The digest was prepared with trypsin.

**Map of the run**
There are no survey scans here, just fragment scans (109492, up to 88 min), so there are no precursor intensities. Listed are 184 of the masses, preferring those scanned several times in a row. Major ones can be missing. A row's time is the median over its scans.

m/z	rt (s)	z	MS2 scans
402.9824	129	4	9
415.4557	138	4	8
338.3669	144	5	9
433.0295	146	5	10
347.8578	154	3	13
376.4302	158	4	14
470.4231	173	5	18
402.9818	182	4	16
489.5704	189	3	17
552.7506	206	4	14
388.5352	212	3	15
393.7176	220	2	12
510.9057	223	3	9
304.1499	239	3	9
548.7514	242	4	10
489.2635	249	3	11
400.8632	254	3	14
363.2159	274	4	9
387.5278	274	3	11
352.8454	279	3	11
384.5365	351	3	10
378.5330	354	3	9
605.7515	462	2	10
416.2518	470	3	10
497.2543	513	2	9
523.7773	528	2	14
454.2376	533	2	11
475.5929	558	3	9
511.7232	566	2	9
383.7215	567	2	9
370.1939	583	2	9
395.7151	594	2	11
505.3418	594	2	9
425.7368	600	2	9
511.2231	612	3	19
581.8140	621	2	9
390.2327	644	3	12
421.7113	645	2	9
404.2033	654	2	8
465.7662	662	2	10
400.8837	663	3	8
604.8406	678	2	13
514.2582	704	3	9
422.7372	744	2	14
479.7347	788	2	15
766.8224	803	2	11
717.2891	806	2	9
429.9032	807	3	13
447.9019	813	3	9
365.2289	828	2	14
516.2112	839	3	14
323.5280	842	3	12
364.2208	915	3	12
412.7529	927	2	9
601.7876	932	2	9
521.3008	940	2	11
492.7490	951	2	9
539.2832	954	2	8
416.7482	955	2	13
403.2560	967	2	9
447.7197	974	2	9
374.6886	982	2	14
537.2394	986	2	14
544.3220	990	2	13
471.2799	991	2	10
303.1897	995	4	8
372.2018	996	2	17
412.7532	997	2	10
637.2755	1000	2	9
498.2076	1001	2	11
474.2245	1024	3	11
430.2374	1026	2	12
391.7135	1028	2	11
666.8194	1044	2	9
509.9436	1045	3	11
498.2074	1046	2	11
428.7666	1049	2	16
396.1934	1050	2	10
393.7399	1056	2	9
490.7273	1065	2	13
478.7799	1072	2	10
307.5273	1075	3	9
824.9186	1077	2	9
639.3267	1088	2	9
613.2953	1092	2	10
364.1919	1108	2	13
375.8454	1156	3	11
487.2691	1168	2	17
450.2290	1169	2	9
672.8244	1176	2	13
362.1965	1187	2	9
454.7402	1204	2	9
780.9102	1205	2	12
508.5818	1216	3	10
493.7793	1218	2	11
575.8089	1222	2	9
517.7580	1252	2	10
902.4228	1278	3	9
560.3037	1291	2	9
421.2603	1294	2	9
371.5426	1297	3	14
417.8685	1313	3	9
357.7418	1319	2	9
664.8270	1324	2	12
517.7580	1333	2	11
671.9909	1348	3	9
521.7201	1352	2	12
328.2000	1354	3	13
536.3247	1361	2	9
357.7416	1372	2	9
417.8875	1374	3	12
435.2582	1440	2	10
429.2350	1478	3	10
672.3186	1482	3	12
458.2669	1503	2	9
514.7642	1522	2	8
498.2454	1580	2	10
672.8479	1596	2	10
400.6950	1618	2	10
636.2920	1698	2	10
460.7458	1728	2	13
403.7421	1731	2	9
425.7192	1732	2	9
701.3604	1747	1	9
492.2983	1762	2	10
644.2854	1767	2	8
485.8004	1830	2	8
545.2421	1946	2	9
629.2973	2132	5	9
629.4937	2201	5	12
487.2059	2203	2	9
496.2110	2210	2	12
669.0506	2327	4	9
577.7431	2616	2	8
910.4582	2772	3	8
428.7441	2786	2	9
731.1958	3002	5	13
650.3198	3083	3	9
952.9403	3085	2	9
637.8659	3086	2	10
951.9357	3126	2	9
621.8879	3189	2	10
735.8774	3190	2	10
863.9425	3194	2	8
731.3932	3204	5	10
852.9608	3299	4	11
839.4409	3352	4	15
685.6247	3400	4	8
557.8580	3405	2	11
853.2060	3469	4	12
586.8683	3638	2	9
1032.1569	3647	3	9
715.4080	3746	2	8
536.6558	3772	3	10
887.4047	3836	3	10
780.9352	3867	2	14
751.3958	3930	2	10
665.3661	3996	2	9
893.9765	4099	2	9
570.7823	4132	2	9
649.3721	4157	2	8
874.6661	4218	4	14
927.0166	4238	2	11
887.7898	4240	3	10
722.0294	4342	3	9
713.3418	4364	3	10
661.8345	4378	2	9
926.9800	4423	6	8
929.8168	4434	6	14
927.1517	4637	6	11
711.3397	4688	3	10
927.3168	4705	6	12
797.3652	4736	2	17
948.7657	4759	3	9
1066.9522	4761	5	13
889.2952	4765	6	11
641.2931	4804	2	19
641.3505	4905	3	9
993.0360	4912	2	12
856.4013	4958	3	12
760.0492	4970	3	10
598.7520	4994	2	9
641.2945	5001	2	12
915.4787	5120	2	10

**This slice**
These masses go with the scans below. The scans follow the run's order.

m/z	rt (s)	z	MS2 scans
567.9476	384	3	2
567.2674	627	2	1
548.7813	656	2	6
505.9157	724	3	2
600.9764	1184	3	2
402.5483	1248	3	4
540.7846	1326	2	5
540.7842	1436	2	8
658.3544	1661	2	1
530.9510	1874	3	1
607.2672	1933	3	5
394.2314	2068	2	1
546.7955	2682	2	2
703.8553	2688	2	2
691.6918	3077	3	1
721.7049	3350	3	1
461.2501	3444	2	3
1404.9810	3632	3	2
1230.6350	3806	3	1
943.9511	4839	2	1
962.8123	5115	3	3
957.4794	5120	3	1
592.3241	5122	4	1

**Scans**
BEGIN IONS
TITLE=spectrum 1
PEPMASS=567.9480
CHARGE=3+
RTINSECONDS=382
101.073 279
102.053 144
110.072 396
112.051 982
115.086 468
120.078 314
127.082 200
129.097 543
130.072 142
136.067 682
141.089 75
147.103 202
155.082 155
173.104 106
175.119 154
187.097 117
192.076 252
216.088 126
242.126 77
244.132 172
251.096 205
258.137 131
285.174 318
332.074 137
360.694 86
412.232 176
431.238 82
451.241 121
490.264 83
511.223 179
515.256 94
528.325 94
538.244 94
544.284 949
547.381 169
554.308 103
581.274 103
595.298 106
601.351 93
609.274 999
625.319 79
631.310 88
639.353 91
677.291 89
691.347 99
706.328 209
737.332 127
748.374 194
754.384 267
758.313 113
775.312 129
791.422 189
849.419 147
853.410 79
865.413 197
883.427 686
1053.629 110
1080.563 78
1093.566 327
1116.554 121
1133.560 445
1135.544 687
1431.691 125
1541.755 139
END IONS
Match: AAQSHNPIEDNLHQK, probability 0.99
Peak annotations:
Imm-H	110.072
a2	115.086
y3	412.232
y10-H2O^2	595.298
b6	609.274
y5	639.353
b7	706.328
y6	754.384
y7-H2O	865.413
y7	883.427
y9	1093.566
y12	1431.691
y13-H2O	1541.755

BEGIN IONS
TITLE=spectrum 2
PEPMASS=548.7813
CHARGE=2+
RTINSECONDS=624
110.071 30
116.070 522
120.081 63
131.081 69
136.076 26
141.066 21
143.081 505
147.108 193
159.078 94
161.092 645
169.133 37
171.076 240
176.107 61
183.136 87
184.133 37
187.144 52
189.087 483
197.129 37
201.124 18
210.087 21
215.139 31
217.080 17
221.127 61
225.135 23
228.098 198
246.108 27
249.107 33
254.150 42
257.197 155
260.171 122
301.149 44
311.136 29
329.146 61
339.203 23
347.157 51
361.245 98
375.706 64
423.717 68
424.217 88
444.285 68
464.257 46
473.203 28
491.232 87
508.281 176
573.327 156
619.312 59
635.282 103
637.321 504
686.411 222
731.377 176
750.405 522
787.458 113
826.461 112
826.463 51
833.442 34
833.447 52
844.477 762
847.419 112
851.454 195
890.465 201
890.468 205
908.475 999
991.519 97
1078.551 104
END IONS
Match: STGTLEM(ox)TLK, probability 0.99
Peak annotations:
internal TG-CO	131.081
internal TG-H2O	141.066
internal TG	159.078
a2	161.092
b2-H2O	171.076
internal TL-CO	187.144
b2	189.087
internal TL-H2O	197.129
internal TL	215.139
b3-H2O	228.098
b3	246.108
b4-H2O	329.146
b4	347.157
y3	361.245
y6^2	375.706
y4	508.281
y5-CH4SO	573.327
y5-H2O	619.312
y5	637.321
y6-CH4SO	686.411
y6	750.405
y7-CH4SO	787.458
y7-H2O	833.442
y8-CH4SO	844.477
y7	851.454
y8-H2O	890.465
y8	908.475
y9-H2O	991.519

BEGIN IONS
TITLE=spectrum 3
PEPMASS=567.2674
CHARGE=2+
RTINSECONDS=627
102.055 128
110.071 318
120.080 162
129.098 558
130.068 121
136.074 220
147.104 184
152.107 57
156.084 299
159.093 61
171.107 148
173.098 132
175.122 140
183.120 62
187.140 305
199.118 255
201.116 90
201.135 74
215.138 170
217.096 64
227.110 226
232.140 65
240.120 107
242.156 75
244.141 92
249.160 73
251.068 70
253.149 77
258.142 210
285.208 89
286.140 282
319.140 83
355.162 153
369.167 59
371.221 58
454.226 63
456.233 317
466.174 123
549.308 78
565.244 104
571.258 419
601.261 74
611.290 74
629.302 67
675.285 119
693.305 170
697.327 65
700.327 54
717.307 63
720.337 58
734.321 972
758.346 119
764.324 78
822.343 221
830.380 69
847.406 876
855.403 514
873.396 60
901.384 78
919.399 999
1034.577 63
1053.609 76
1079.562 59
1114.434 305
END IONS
Match: LTPEQVM(ox)YH, probability 0.99
Peak annotations:
Imm-E	102.055
Imm-H	110.071
Imm-Y	136.074
b2	215.138
y2	319.140
internal PEQ	355.162
internal PEQV	454.226
y3	466.174
y4	565.244
internal PEQVM(ox)	601.261
y5-CH4SO	629.302
y5	693.305
y6-CH4SO	758.346
internal PEQVM(ox)Y	764.324
y6	822.343
y7-CH4SO	855.403
y7-H2O	901.384
y7	919.399

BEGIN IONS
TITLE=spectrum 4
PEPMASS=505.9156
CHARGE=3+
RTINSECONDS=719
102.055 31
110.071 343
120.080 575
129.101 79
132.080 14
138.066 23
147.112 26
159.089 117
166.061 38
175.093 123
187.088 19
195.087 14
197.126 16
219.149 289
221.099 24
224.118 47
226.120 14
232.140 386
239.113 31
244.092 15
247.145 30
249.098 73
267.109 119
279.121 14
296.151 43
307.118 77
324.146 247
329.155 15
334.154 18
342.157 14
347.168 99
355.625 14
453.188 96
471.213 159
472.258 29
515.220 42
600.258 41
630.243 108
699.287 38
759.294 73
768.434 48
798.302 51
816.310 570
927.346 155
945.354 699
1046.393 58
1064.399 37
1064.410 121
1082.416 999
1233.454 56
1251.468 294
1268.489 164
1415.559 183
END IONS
Match: unknown

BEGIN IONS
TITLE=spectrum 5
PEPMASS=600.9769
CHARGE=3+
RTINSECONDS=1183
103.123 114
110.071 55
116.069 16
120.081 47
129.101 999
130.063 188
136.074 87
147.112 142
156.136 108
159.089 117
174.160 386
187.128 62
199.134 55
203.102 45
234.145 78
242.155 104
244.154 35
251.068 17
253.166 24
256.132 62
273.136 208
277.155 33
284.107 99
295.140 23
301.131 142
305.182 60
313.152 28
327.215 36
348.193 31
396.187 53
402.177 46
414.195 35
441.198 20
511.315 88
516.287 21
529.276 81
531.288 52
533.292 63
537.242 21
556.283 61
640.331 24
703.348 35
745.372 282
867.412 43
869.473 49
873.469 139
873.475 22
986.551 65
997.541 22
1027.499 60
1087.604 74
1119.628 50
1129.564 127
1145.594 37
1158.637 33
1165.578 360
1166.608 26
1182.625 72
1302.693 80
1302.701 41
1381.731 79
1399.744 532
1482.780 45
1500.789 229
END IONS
Match: NWTPGSATIKPDVEASK, probability 0.99
Peak annotations:
y1-H2O	129.101
y1	147.112
Imm-W	159.089
y2	234.145
a2	273.136
b2	301.131
y3	305.182
internal PGSA	313.152
b3	402.177
internal PGSAT	414.195
internal PDVE	441.198
y5	533.292
y7	745.372
y8	873.469
y9	986.551
y10	1087.604
y11	1158.637
y13	1302.693
y14-H2O	1381.731
y14	1399.744
y15-H2O	1482.780
y15	1500.789

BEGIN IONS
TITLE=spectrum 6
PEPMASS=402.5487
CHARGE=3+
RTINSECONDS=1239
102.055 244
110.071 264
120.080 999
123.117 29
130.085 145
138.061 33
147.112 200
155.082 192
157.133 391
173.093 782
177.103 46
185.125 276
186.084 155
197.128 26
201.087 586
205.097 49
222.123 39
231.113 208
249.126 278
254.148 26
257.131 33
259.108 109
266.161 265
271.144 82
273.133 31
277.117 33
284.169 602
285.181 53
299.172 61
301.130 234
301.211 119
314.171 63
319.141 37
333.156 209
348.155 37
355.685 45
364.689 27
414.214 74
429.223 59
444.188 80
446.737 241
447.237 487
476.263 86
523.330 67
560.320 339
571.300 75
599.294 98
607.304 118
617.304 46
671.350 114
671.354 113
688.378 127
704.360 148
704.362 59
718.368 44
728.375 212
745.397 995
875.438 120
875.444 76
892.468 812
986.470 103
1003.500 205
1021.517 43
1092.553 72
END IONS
Match: IAEFGQLYHK, probability 0.99
Peak annotations:
Imm-E	102.055
Imm-H	110.071
Imm-F	120.080
y1-NH3	130.085
y1	147.112
a2	157.133
internal AE-CO	173.093
internal FG-CO	177.103
b2	185.125
internal AE	201.087
internal FG	205.097
internal EF-H2O	259.108
y2-H2O	266.161
internal YH-CO	273.133
internal EF	277.117
y2	284.169
internal GQL	299.172
internal YH	301.130
b3	314.171
internal FGQ	333.156
internal AEF	348.155
y6-NH3^2	364.689
internal LYH	414.214
y3-H2O	429.223
y7^2	446.737
y3	447.237
y4	560.320
y5-NH3	671.350
y5	688.378
y6-NH3	728.375
y6	745.397
y7-NH3	875.444
y7	892.468
y8-H2O	1003.500
y8	1021.517
y9	1092.553

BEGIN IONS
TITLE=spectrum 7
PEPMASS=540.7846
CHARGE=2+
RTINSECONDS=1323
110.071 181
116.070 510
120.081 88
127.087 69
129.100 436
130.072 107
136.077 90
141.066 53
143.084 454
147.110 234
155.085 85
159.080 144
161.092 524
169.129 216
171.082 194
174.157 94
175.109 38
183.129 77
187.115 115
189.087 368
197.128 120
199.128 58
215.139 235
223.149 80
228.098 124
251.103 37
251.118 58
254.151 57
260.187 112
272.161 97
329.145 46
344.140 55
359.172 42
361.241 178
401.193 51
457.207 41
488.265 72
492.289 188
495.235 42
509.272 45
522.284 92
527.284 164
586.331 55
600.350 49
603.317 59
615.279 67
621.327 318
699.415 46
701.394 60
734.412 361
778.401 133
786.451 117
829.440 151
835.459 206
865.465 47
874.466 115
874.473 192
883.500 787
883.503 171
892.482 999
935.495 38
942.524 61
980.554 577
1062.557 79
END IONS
Against scan 2, this peptide measures about 15.99 Da lighter. Recurring here: scan 2's b2 and y3. Shifted by that mass: that scan's y4 to 492.289, y5 to 621.327, y6 to 734.412, y7 to 835.459, y8 to 892.482.
Match: STGTLEMTLK, probability 0.99
Peak annotations:
y1-H2O	129.100
y1	147.110
a2	161.092
b2	189.087
b3-H2O	228.098
internal GTL-H2O	254.151
internal GTL	272.161
b4-H2O	329.145
y3	361.241
y9-H2O^2	488.265
y4	492.289
y5-H2O	603.317
y5	621.327
y6	734.412
y7	835.459
y8-H2O	874.473
y8	892.482

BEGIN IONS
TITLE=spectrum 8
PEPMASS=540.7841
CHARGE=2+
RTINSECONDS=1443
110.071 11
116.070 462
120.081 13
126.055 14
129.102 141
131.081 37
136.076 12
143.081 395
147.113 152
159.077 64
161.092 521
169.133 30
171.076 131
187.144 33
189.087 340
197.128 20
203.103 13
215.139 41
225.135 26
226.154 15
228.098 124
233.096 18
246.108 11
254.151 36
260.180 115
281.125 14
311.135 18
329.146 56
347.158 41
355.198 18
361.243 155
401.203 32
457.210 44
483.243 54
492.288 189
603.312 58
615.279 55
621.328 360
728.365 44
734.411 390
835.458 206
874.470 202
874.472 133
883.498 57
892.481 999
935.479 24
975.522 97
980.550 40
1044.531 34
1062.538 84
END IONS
The same precursor as scan 7, but 2 min later. Recurring here: scan 7's b2, y1, y3, y4, y5, y6, y7 and y8.
Match: STGTLEMTLK, probability 0.99
Peak annotations:
y1-H2O	129.102
internal TG-CO	131.081
y1	147.113
internal TG	159.077
a2	161.092
b2-H2O	171.076
internal TL-CO	187.144
b2	189.087
internal TL-H2O	197.128
internal TL	215.139
b3-H2O	228.098
internal MT	233.096
b3	246.108
b4-H2O	329.146
b4	347.158
y3	361.243
internal GTLE	401.203
y4	492.288
y5-H2O	603.312
y5	621.328
y6	734.411
y7	835.458
y8-H2O	874.470
y8	892.481
y9-H2O	975.522

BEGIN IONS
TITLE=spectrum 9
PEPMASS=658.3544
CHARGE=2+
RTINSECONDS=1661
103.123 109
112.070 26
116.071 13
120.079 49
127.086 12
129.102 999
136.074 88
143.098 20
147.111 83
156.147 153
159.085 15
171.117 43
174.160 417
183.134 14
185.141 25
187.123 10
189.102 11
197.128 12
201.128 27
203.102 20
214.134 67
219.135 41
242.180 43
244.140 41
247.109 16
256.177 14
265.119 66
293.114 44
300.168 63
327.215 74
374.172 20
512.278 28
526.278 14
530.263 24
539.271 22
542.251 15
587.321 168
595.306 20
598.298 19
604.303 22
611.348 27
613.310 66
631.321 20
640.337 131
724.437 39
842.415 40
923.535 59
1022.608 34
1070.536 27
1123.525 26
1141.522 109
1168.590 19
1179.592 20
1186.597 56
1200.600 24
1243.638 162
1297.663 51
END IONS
Match: EYVAQLVEHVK via the M+1 peak, probability 0.70
Peak annotations:
y1-H2O	129.102
Imm-Y	136.074
y1	147.111
a2	265.119
b2	293.114
b3-H2O	374.172
y4	512.278
y5	611.348
y6	724.437
y8	923.535
y9	1022.608
b10	1168.590

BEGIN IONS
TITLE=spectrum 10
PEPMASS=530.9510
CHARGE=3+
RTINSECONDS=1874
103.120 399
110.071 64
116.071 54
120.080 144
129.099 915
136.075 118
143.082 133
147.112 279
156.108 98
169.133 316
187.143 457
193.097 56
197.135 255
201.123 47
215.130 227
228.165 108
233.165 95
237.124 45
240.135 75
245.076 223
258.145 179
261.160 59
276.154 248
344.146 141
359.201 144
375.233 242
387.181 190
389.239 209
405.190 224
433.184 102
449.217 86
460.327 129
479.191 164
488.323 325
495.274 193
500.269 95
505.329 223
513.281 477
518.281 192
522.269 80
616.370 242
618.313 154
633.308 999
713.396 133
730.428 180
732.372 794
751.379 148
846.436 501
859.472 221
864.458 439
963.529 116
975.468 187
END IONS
Match: KVFLQNEVDEIEK, probability 0.99
Peak annotations:
Imm-F	120.080
y1	147.112
y2-H2O	258.145
y2	276.154
internal EVD	344.146
b3	375.233
y3	389.239
a4	460.327
b4	488.323
y4-H2O	500.269
y4	518.281
b5	616.370
y5	633.308
b6-NH3	713.396
b6	730.428
y6	732.372
b7	859.472
y8	975.468

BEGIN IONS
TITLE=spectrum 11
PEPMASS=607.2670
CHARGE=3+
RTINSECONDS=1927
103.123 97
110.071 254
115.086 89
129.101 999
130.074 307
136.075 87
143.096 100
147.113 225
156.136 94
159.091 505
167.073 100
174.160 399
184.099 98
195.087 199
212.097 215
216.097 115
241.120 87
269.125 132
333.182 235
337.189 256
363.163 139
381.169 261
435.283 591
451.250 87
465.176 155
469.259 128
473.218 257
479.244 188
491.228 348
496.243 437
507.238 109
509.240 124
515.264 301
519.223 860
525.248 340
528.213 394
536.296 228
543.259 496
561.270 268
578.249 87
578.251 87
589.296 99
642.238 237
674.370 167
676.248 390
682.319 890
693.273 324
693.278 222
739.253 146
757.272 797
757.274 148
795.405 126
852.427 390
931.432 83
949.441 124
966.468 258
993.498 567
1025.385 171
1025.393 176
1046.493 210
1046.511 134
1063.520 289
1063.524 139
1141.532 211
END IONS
Match: HGWM(ox)NDPNGLWYDAK, probability 0.98
Peak annotations:
Imm-H	110.071
y1-H2O	129.101
Imm-Y	136.075
y1	147.113
Imm-W	159.091
b2	195.087
internal PNG	269.125
y3	333.182
b3	381.169
internal WYD	465.176
y4	496.243
b5-CH4SO	578.249
b5	642.238
y5	682.319
b6-CH4SO	693.273
b6-H2O	739.253
b6	757.272
y6	795.405
y7	852.427
y8-NH3	949.441
y8	966.468
b9	1025.393
y9-NH3	1046.493
y9	1063.520

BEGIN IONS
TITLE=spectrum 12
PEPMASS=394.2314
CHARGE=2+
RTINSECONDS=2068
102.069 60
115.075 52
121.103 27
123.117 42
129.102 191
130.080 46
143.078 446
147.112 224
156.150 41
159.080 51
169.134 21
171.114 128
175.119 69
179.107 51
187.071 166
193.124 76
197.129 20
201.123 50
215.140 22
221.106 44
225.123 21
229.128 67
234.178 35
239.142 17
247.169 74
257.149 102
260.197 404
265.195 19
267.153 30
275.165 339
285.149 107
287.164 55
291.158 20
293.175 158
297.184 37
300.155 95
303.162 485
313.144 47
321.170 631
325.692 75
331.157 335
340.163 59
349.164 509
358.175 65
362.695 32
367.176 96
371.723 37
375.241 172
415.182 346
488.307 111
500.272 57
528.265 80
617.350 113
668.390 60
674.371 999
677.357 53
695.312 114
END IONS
Match: IGEIDIK, probability 0.95
Peak annotations:
y1-H2O	129.102
y1	147.112
b2	171.114
y2	260.197
b3	300.155
internal GEID	415.182
y4	488.307
a5	500.272
b5	528.265
y5	617.350
y6	674.371

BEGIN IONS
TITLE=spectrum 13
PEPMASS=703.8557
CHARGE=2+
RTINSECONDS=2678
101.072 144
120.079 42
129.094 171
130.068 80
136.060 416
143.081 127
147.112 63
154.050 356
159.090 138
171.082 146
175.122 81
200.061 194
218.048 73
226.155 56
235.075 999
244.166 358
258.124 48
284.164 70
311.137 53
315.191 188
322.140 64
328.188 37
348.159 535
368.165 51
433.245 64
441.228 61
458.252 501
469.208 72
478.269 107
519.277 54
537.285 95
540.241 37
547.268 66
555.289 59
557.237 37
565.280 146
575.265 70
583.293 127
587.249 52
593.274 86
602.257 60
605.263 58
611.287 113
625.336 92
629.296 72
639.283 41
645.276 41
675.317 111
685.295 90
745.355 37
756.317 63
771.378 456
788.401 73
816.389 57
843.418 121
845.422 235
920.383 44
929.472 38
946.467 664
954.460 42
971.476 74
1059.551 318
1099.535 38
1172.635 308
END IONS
Match: SM(ox)LITGYFYAPK, probability 0.99
Peak annotations:
Imm-F	120.079
y1	147.112
y2-H2O	226.155
b2	235.075
y2	244.166
internal YF	311.137
internal TGY	322.140
b3	348.159
internal TGYF	469.208
y4	478.269
y5	625.336
y6-NH3	771.378
y6	788.401
y7	845.422
y8	946.467
y9	1059.551
y10	1172.635

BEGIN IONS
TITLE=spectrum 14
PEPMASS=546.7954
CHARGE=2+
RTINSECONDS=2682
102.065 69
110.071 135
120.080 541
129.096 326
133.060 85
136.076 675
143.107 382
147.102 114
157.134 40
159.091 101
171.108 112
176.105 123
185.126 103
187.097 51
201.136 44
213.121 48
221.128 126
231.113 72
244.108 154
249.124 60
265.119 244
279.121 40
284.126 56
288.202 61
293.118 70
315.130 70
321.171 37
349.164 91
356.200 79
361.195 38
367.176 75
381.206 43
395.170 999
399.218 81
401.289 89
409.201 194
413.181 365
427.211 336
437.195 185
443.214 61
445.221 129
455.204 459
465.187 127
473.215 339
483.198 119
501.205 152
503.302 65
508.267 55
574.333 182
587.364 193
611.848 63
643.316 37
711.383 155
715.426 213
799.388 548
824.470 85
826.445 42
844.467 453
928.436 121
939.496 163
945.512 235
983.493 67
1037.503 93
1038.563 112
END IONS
Match: FTEQWLLR, probability 0.99
Peak annotations:
Imm-F	120.080
Imm-W	159.091
a2	221.128
b2-H2O	231.113
b2	249.124
y2	288.202
y3	401.289
y4	587.364
y5	715.426
y6-H2O	826.445
y6	844.467
y7	945.512

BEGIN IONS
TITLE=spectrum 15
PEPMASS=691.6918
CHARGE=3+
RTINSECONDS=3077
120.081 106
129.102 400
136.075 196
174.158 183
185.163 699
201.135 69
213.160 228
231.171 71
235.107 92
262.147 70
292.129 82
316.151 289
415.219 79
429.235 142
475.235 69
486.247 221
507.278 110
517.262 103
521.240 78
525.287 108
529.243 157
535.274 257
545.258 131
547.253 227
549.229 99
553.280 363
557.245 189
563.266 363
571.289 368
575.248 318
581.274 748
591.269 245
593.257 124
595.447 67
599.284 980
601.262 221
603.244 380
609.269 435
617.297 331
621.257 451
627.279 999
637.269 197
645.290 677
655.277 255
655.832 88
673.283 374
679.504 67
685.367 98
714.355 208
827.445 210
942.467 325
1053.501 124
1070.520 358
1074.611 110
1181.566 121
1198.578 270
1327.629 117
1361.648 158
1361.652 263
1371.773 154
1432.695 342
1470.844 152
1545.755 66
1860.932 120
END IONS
Match: LVSDLLAYQQDLIDSHSR, probability 0.99
Peak annotations:
Imm-Y	136.075
a2	185.163
b2	213.160
y4-NH3^2	235.107
y2	262.147
y5-H2O^2	292.129
internal SDL	316.151
b4	415.219
internal SDLL	429.235
y4	486.247
y5	601.262
y6	714.355
y7	827.445
y8	942.467
y9-NH3	1053.501
y9	1070.520
y10-NH3	1181.566
y10	1198.578
y11	1361.648
y12	1432.695
y13	1545.755
y16	1860.932

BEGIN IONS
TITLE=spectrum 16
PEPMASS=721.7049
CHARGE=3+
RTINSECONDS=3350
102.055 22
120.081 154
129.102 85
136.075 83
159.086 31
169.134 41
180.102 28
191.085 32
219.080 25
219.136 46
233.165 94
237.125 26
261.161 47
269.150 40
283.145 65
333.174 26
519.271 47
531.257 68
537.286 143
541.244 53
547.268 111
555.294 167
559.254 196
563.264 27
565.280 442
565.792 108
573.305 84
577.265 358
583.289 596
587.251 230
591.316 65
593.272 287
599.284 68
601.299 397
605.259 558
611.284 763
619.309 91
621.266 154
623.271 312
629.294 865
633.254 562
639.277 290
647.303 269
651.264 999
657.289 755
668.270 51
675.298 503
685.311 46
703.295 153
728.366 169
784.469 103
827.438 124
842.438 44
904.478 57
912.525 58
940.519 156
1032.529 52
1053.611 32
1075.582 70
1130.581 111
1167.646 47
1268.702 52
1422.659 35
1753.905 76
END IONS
Match: FLM(ox)AN(deam)GELTNILVHTDVTR via the M+2 peak, probability 0.90
Peak annotations:
Imm-E	102.055
Imm-F	120.081
a2	233.165
y4-NH3^2	237.125
b2	261.161
y5-H2O	573.305
y5	591.316
y6	728.366
y7	827.438
y8	940.519
y9	1053.611
y10	1167.646
y11	1268.702
y16	1753.905

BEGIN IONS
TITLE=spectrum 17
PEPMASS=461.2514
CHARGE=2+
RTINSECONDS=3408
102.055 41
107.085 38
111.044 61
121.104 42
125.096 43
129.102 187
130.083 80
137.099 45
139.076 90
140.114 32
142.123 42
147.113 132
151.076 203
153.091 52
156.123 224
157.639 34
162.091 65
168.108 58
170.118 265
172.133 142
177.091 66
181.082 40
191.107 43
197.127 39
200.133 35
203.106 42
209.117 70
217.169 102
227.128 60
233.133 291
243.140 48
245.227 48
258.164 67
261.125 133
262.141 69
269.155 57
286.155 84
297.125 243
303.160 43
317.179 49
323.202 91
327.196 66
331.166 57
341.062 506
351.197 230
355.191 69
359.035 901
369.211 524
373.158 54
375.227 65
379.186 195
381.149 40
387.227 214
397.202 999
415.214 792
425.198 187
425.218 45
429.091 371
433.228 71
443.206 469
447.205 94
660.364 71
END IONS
Match: LM(ox)ERLDK via the M+1 peak, probability 0.25
Peak annotations:
Imm-E	102.055
y1-H2O	129.102
y1	147.113
b2-CH4SO	197.127
a2	233.133
b2	261.125
y2	262.141
y3	375.227
b6-NH3^2	379.186
y5	660.364

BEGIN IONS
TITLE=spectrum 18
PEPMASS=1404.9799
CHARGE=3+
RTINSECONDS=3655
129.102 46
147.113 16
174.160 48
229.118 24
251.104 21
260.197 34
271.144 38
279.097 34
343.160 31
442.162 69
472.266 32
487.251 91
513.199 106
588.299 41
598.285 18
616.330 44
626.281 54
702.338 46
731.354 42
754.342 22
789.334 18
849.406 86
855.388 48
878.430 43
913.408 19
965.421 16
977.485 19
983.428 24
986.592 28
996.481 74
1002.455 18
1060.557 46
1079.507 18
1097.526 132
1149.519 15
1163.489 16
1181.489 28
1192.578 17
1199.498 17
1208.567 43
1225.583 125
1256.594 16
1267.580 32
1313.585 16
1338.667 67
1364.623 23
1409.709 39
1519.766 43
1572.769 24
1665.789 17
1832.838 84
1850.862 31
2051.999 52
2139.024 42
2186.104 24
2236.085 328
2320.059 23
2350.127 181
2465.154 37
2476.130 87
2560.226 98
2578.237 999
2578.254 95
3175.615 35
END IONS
Match: DYYALQTFFNTPNEKDVYGIAWASNWQYAQQAPTDP, probability 0.90
Peak annotations:
a2	251.104
b2	279.097
b3	442.162
b4	513.199
a5	598.285
b5	626.281
b6	754.342
b7	855.388
b8	1002.455
b9	1149.519
b11	1364.623
b15	1832.838
y32^2	1850.862

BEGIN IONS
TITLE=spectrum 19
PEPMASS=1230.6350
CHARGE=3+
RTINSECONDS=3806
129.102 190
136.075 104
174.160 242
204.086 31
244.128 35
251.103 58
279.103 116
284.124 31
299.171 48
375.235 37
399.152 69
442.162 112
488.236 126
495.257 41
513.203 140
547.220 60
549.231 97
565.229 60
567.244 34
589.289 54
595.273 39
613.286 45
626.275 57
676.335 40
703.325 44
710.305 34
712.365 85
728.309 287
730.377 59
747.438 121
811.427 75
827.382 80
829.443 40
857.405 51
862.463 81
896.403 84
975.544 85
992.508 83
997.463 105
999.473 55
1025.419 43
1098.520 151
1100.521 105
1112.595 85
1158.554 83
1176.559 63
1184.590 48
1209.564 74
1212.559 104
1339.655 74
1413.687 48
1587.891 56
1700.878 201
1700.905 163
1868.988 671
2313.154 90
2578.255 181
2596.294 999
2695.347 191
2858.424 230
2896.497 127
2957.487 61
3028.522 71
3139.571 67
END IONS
Match: unidentified

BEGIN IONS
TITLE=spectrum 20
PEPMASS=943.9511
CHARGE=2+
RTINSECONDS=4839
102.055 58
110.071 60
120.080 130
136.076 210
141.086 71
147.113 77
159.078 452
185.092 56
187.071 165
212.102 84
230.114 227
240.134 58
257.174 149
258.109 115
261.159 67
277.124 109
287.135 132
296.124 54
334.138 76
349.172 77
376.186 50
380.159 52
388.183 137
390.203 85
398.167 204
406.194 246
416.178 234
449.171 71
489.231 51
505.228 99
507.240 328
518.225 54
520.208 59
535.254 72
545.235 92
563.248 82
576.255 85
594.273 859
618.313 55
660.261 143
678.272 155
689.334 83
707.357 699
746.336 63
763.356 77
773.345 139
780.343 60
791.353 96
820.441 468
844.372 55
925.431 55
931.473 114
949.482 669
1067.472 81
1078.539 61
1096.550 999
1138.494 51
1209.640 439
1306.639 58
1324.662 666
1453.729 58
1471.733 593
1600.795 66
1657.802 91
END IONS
Match: TGCGELDLFEILSTGSDK via the M+2 peak, probability 0.99
Peak annotations:
Imm-E	102.055
Imm-F	120.080
y1	147.113
b2	159.078
internal GE	187.071
internal LF	261.159
y3	349.172
internal DLF	376.186
y4-H2O	388.183
internal LFE	390.203
y4	406.194
y5-H2O	489.231
internal DLFE	505.228
y5	507.240
y6	594.273
y7	707.357
y8	820.441
y9-H2O	931.473
y9	949.482
y10-H2O	1078.539
y10	1096.550
y11	1209.640
y12	1324.662

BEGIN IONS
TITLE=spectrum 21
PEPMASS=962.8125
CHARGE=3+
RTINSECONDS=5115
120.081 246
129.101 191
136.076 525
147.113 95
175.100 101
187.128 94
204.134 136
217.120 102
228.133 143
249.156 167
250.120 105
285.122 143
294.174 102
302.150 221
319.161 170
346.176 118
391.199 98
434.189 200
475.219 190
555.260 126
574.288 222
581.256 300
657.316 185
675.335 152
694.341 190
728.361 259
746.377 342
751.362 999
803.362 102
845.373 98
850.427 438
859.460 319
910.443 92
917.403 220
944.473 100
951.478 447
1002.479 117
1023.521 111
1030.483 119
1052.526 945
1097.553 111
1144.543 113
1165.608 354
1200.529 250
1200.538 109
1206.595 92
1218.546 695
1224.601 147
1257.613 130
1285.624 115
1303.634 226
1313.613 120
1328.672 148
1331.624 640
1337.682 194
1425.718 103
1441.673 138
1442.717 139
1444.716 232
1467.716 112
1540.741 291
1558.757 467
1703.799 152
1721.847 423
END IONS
Match: VW(ox)LSFTHDTDILNYLTTVGLFDDGK, probability 0.75
Peak annotations:
Imm-F	120.081
y1-H2O	129.101
Imm-Y	136.076
y1	147.113
y2	204.134
internal LN	228.133
b2	302.150
y3	319.161
internal LNY	391.199
y4	434.189
y5	581.256
b11-H2O^2	657.316
y6	694.341
y7	751.362
y8	850.427
y9	951.478
y10	1052.526
y11	1165.608
b10-H2O	1200.529
b10	1218.546
a11	1303.634
b11-H2O	1313.613
y12	1328.672
b11	1331.624
y13	1442.717
b12	1444.716
b13-H2O	1540.741
b13	1558.757
b14-H2O	1703.799

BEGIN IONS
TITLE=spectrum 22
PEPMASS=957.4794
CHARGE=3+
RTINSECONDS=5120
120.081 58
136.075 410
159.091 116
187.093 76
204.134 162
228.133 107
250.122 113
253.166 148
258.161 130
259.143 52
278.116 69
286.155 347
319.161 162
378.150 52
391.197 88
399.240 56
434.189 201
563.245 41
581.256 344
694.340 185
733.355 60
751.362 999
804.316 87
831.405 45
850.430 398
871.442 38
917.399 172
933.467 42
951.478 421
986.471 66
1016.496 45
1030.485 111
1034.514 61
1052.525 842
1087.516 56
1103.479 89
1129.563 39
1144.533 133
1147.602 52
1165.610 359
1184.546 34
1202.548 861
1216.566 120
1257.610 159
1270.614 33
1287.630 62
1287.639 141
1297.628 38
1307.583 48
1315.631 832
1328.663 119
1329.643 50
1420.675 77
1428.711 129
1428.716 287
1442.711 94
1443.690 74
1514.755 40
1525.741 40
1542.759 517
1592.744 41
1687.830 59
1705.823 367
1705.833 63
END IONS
Match: VWLSFTHDTDILNYLTTVGLFDDGK, probability 0.99
Peak annotations:
Imm-F	120.081
Imm-Y	136.075
Imm-W	159.091
y2	204.134
internal LN	228.133
a2	258.161
b2	286.155
y3	319.161
internal LNY	391.197
b3	399.240
y4	434.189
y5-H2O	563.245
y5	581.256
y6	694.340
y7-H2O	733.355
y7	751.362
y8	850.430
b7	871.442
y9-H2O	933.467
y9	951.478
b8	986.471
y10-H2O	1034.514
y10	1052.525
b9	1087.516
y11-H2O	1147.602
y11	1165.610
b10-H2O	1184.546
b10	1202.548
a11	1287.639
b11-H2O	1297.628
b11	1315.631
y12	1328.663
b12	1428.716
y13	1442.711
a13	1514.755
b13-NH3	1525.741
b13	1542.759
b14	1705.823

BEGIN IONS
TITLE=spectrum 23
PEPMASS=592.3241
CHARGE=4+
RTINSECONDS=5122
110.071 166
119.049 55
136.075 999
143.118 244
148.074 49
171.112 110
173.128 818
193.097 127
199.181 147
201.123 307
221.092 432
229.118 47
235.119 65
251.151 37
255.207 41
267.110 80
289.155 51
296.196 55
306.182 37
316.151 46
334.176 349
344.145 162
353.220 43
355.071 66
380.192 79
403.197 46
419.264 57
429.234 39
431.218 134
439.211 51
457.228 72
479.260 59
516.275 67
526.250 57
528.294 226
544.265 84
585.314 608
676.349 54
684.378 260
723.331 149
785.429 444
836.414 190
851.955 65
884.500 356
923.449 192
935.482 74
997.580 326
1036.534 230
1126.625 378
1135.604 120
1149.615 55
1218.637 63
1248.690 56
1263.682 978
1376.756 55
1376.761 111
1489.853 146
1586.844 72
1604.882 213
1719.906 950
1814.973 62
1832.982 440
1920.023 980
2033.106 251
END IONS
Match: YGIISVDDLIHEIITVGPHFK, probability 0.90
Peak annotations:
Imm-H	110.071
Imm-Y	136.075
internal GI-CO	143.118
internal GI	171.112
internal IS-CO	173.128
a2	193.097
internal IS	201.123
b2	221.092
internal DL	229.118
internal PH	235.119
internal IH	251.151
internal HE	267.110
a3	306.182
b3	334.176
internal DDL	344.145
internal IHE	380.192
internal GPHF	439.211
internal DDLI	457.228
internal DLIH	479.260
y4	528.294
y5	585.314
y6	684.378
y7	785.429
y16-H2O	1814.973
y16	1832.982
y17	1920.023
y18	2033.106

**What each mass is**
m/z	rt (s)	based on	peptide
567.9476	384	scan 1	AAQSHNPIEDNLHQK
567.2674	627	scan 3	LTPEQVM(ox)YH
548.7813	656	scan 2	STGTLEM(ox)TLK
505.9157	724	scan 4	unknown
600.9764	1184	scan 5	NWTPGSATIKPDVEASK
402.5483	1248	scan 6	IAEFGQLYHK
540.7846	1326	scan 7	STGTLEMTLK
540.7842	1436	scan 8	STGTLEMTLK
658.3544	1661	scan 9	EYVAQLVEHVK via the M+1 peak (uncertain)
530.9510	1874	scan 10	KVFLQNEVDEIEK
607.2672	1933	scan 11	HGWM(ox)NDPNGLWYDAK
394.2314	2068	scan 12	IGEIDIK
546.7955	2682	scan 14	FTEQWLLR
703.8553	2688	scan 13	SM(ox)LITGYFYAPK
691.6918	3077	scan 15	LVSDLLAYQQDLIDSHSR
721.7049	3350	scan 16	FLM(ox)AN(deam)GELTNILVHTDVTR via the M+2 peak
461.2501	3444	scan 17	LM(ox)ERLDK via the M+1 peak (only a guess)
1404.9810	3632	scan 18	DYYALQTFFNTPNEKDVYGIAWASNWQYAQQAPTDP
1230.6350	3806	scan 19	unknown
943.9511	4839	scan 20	TGCGELDLFEILSTGSDK via the M+2 peak
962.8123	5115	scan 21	VW(ox)LSFTHDTDILNYLTTVGLFDDGK (uncertain)
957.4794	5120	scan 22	VWLSFTHDTDILNYLTTVGLFDDGK
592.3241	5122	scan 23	YGIISVDDLIHEIITVGPHFK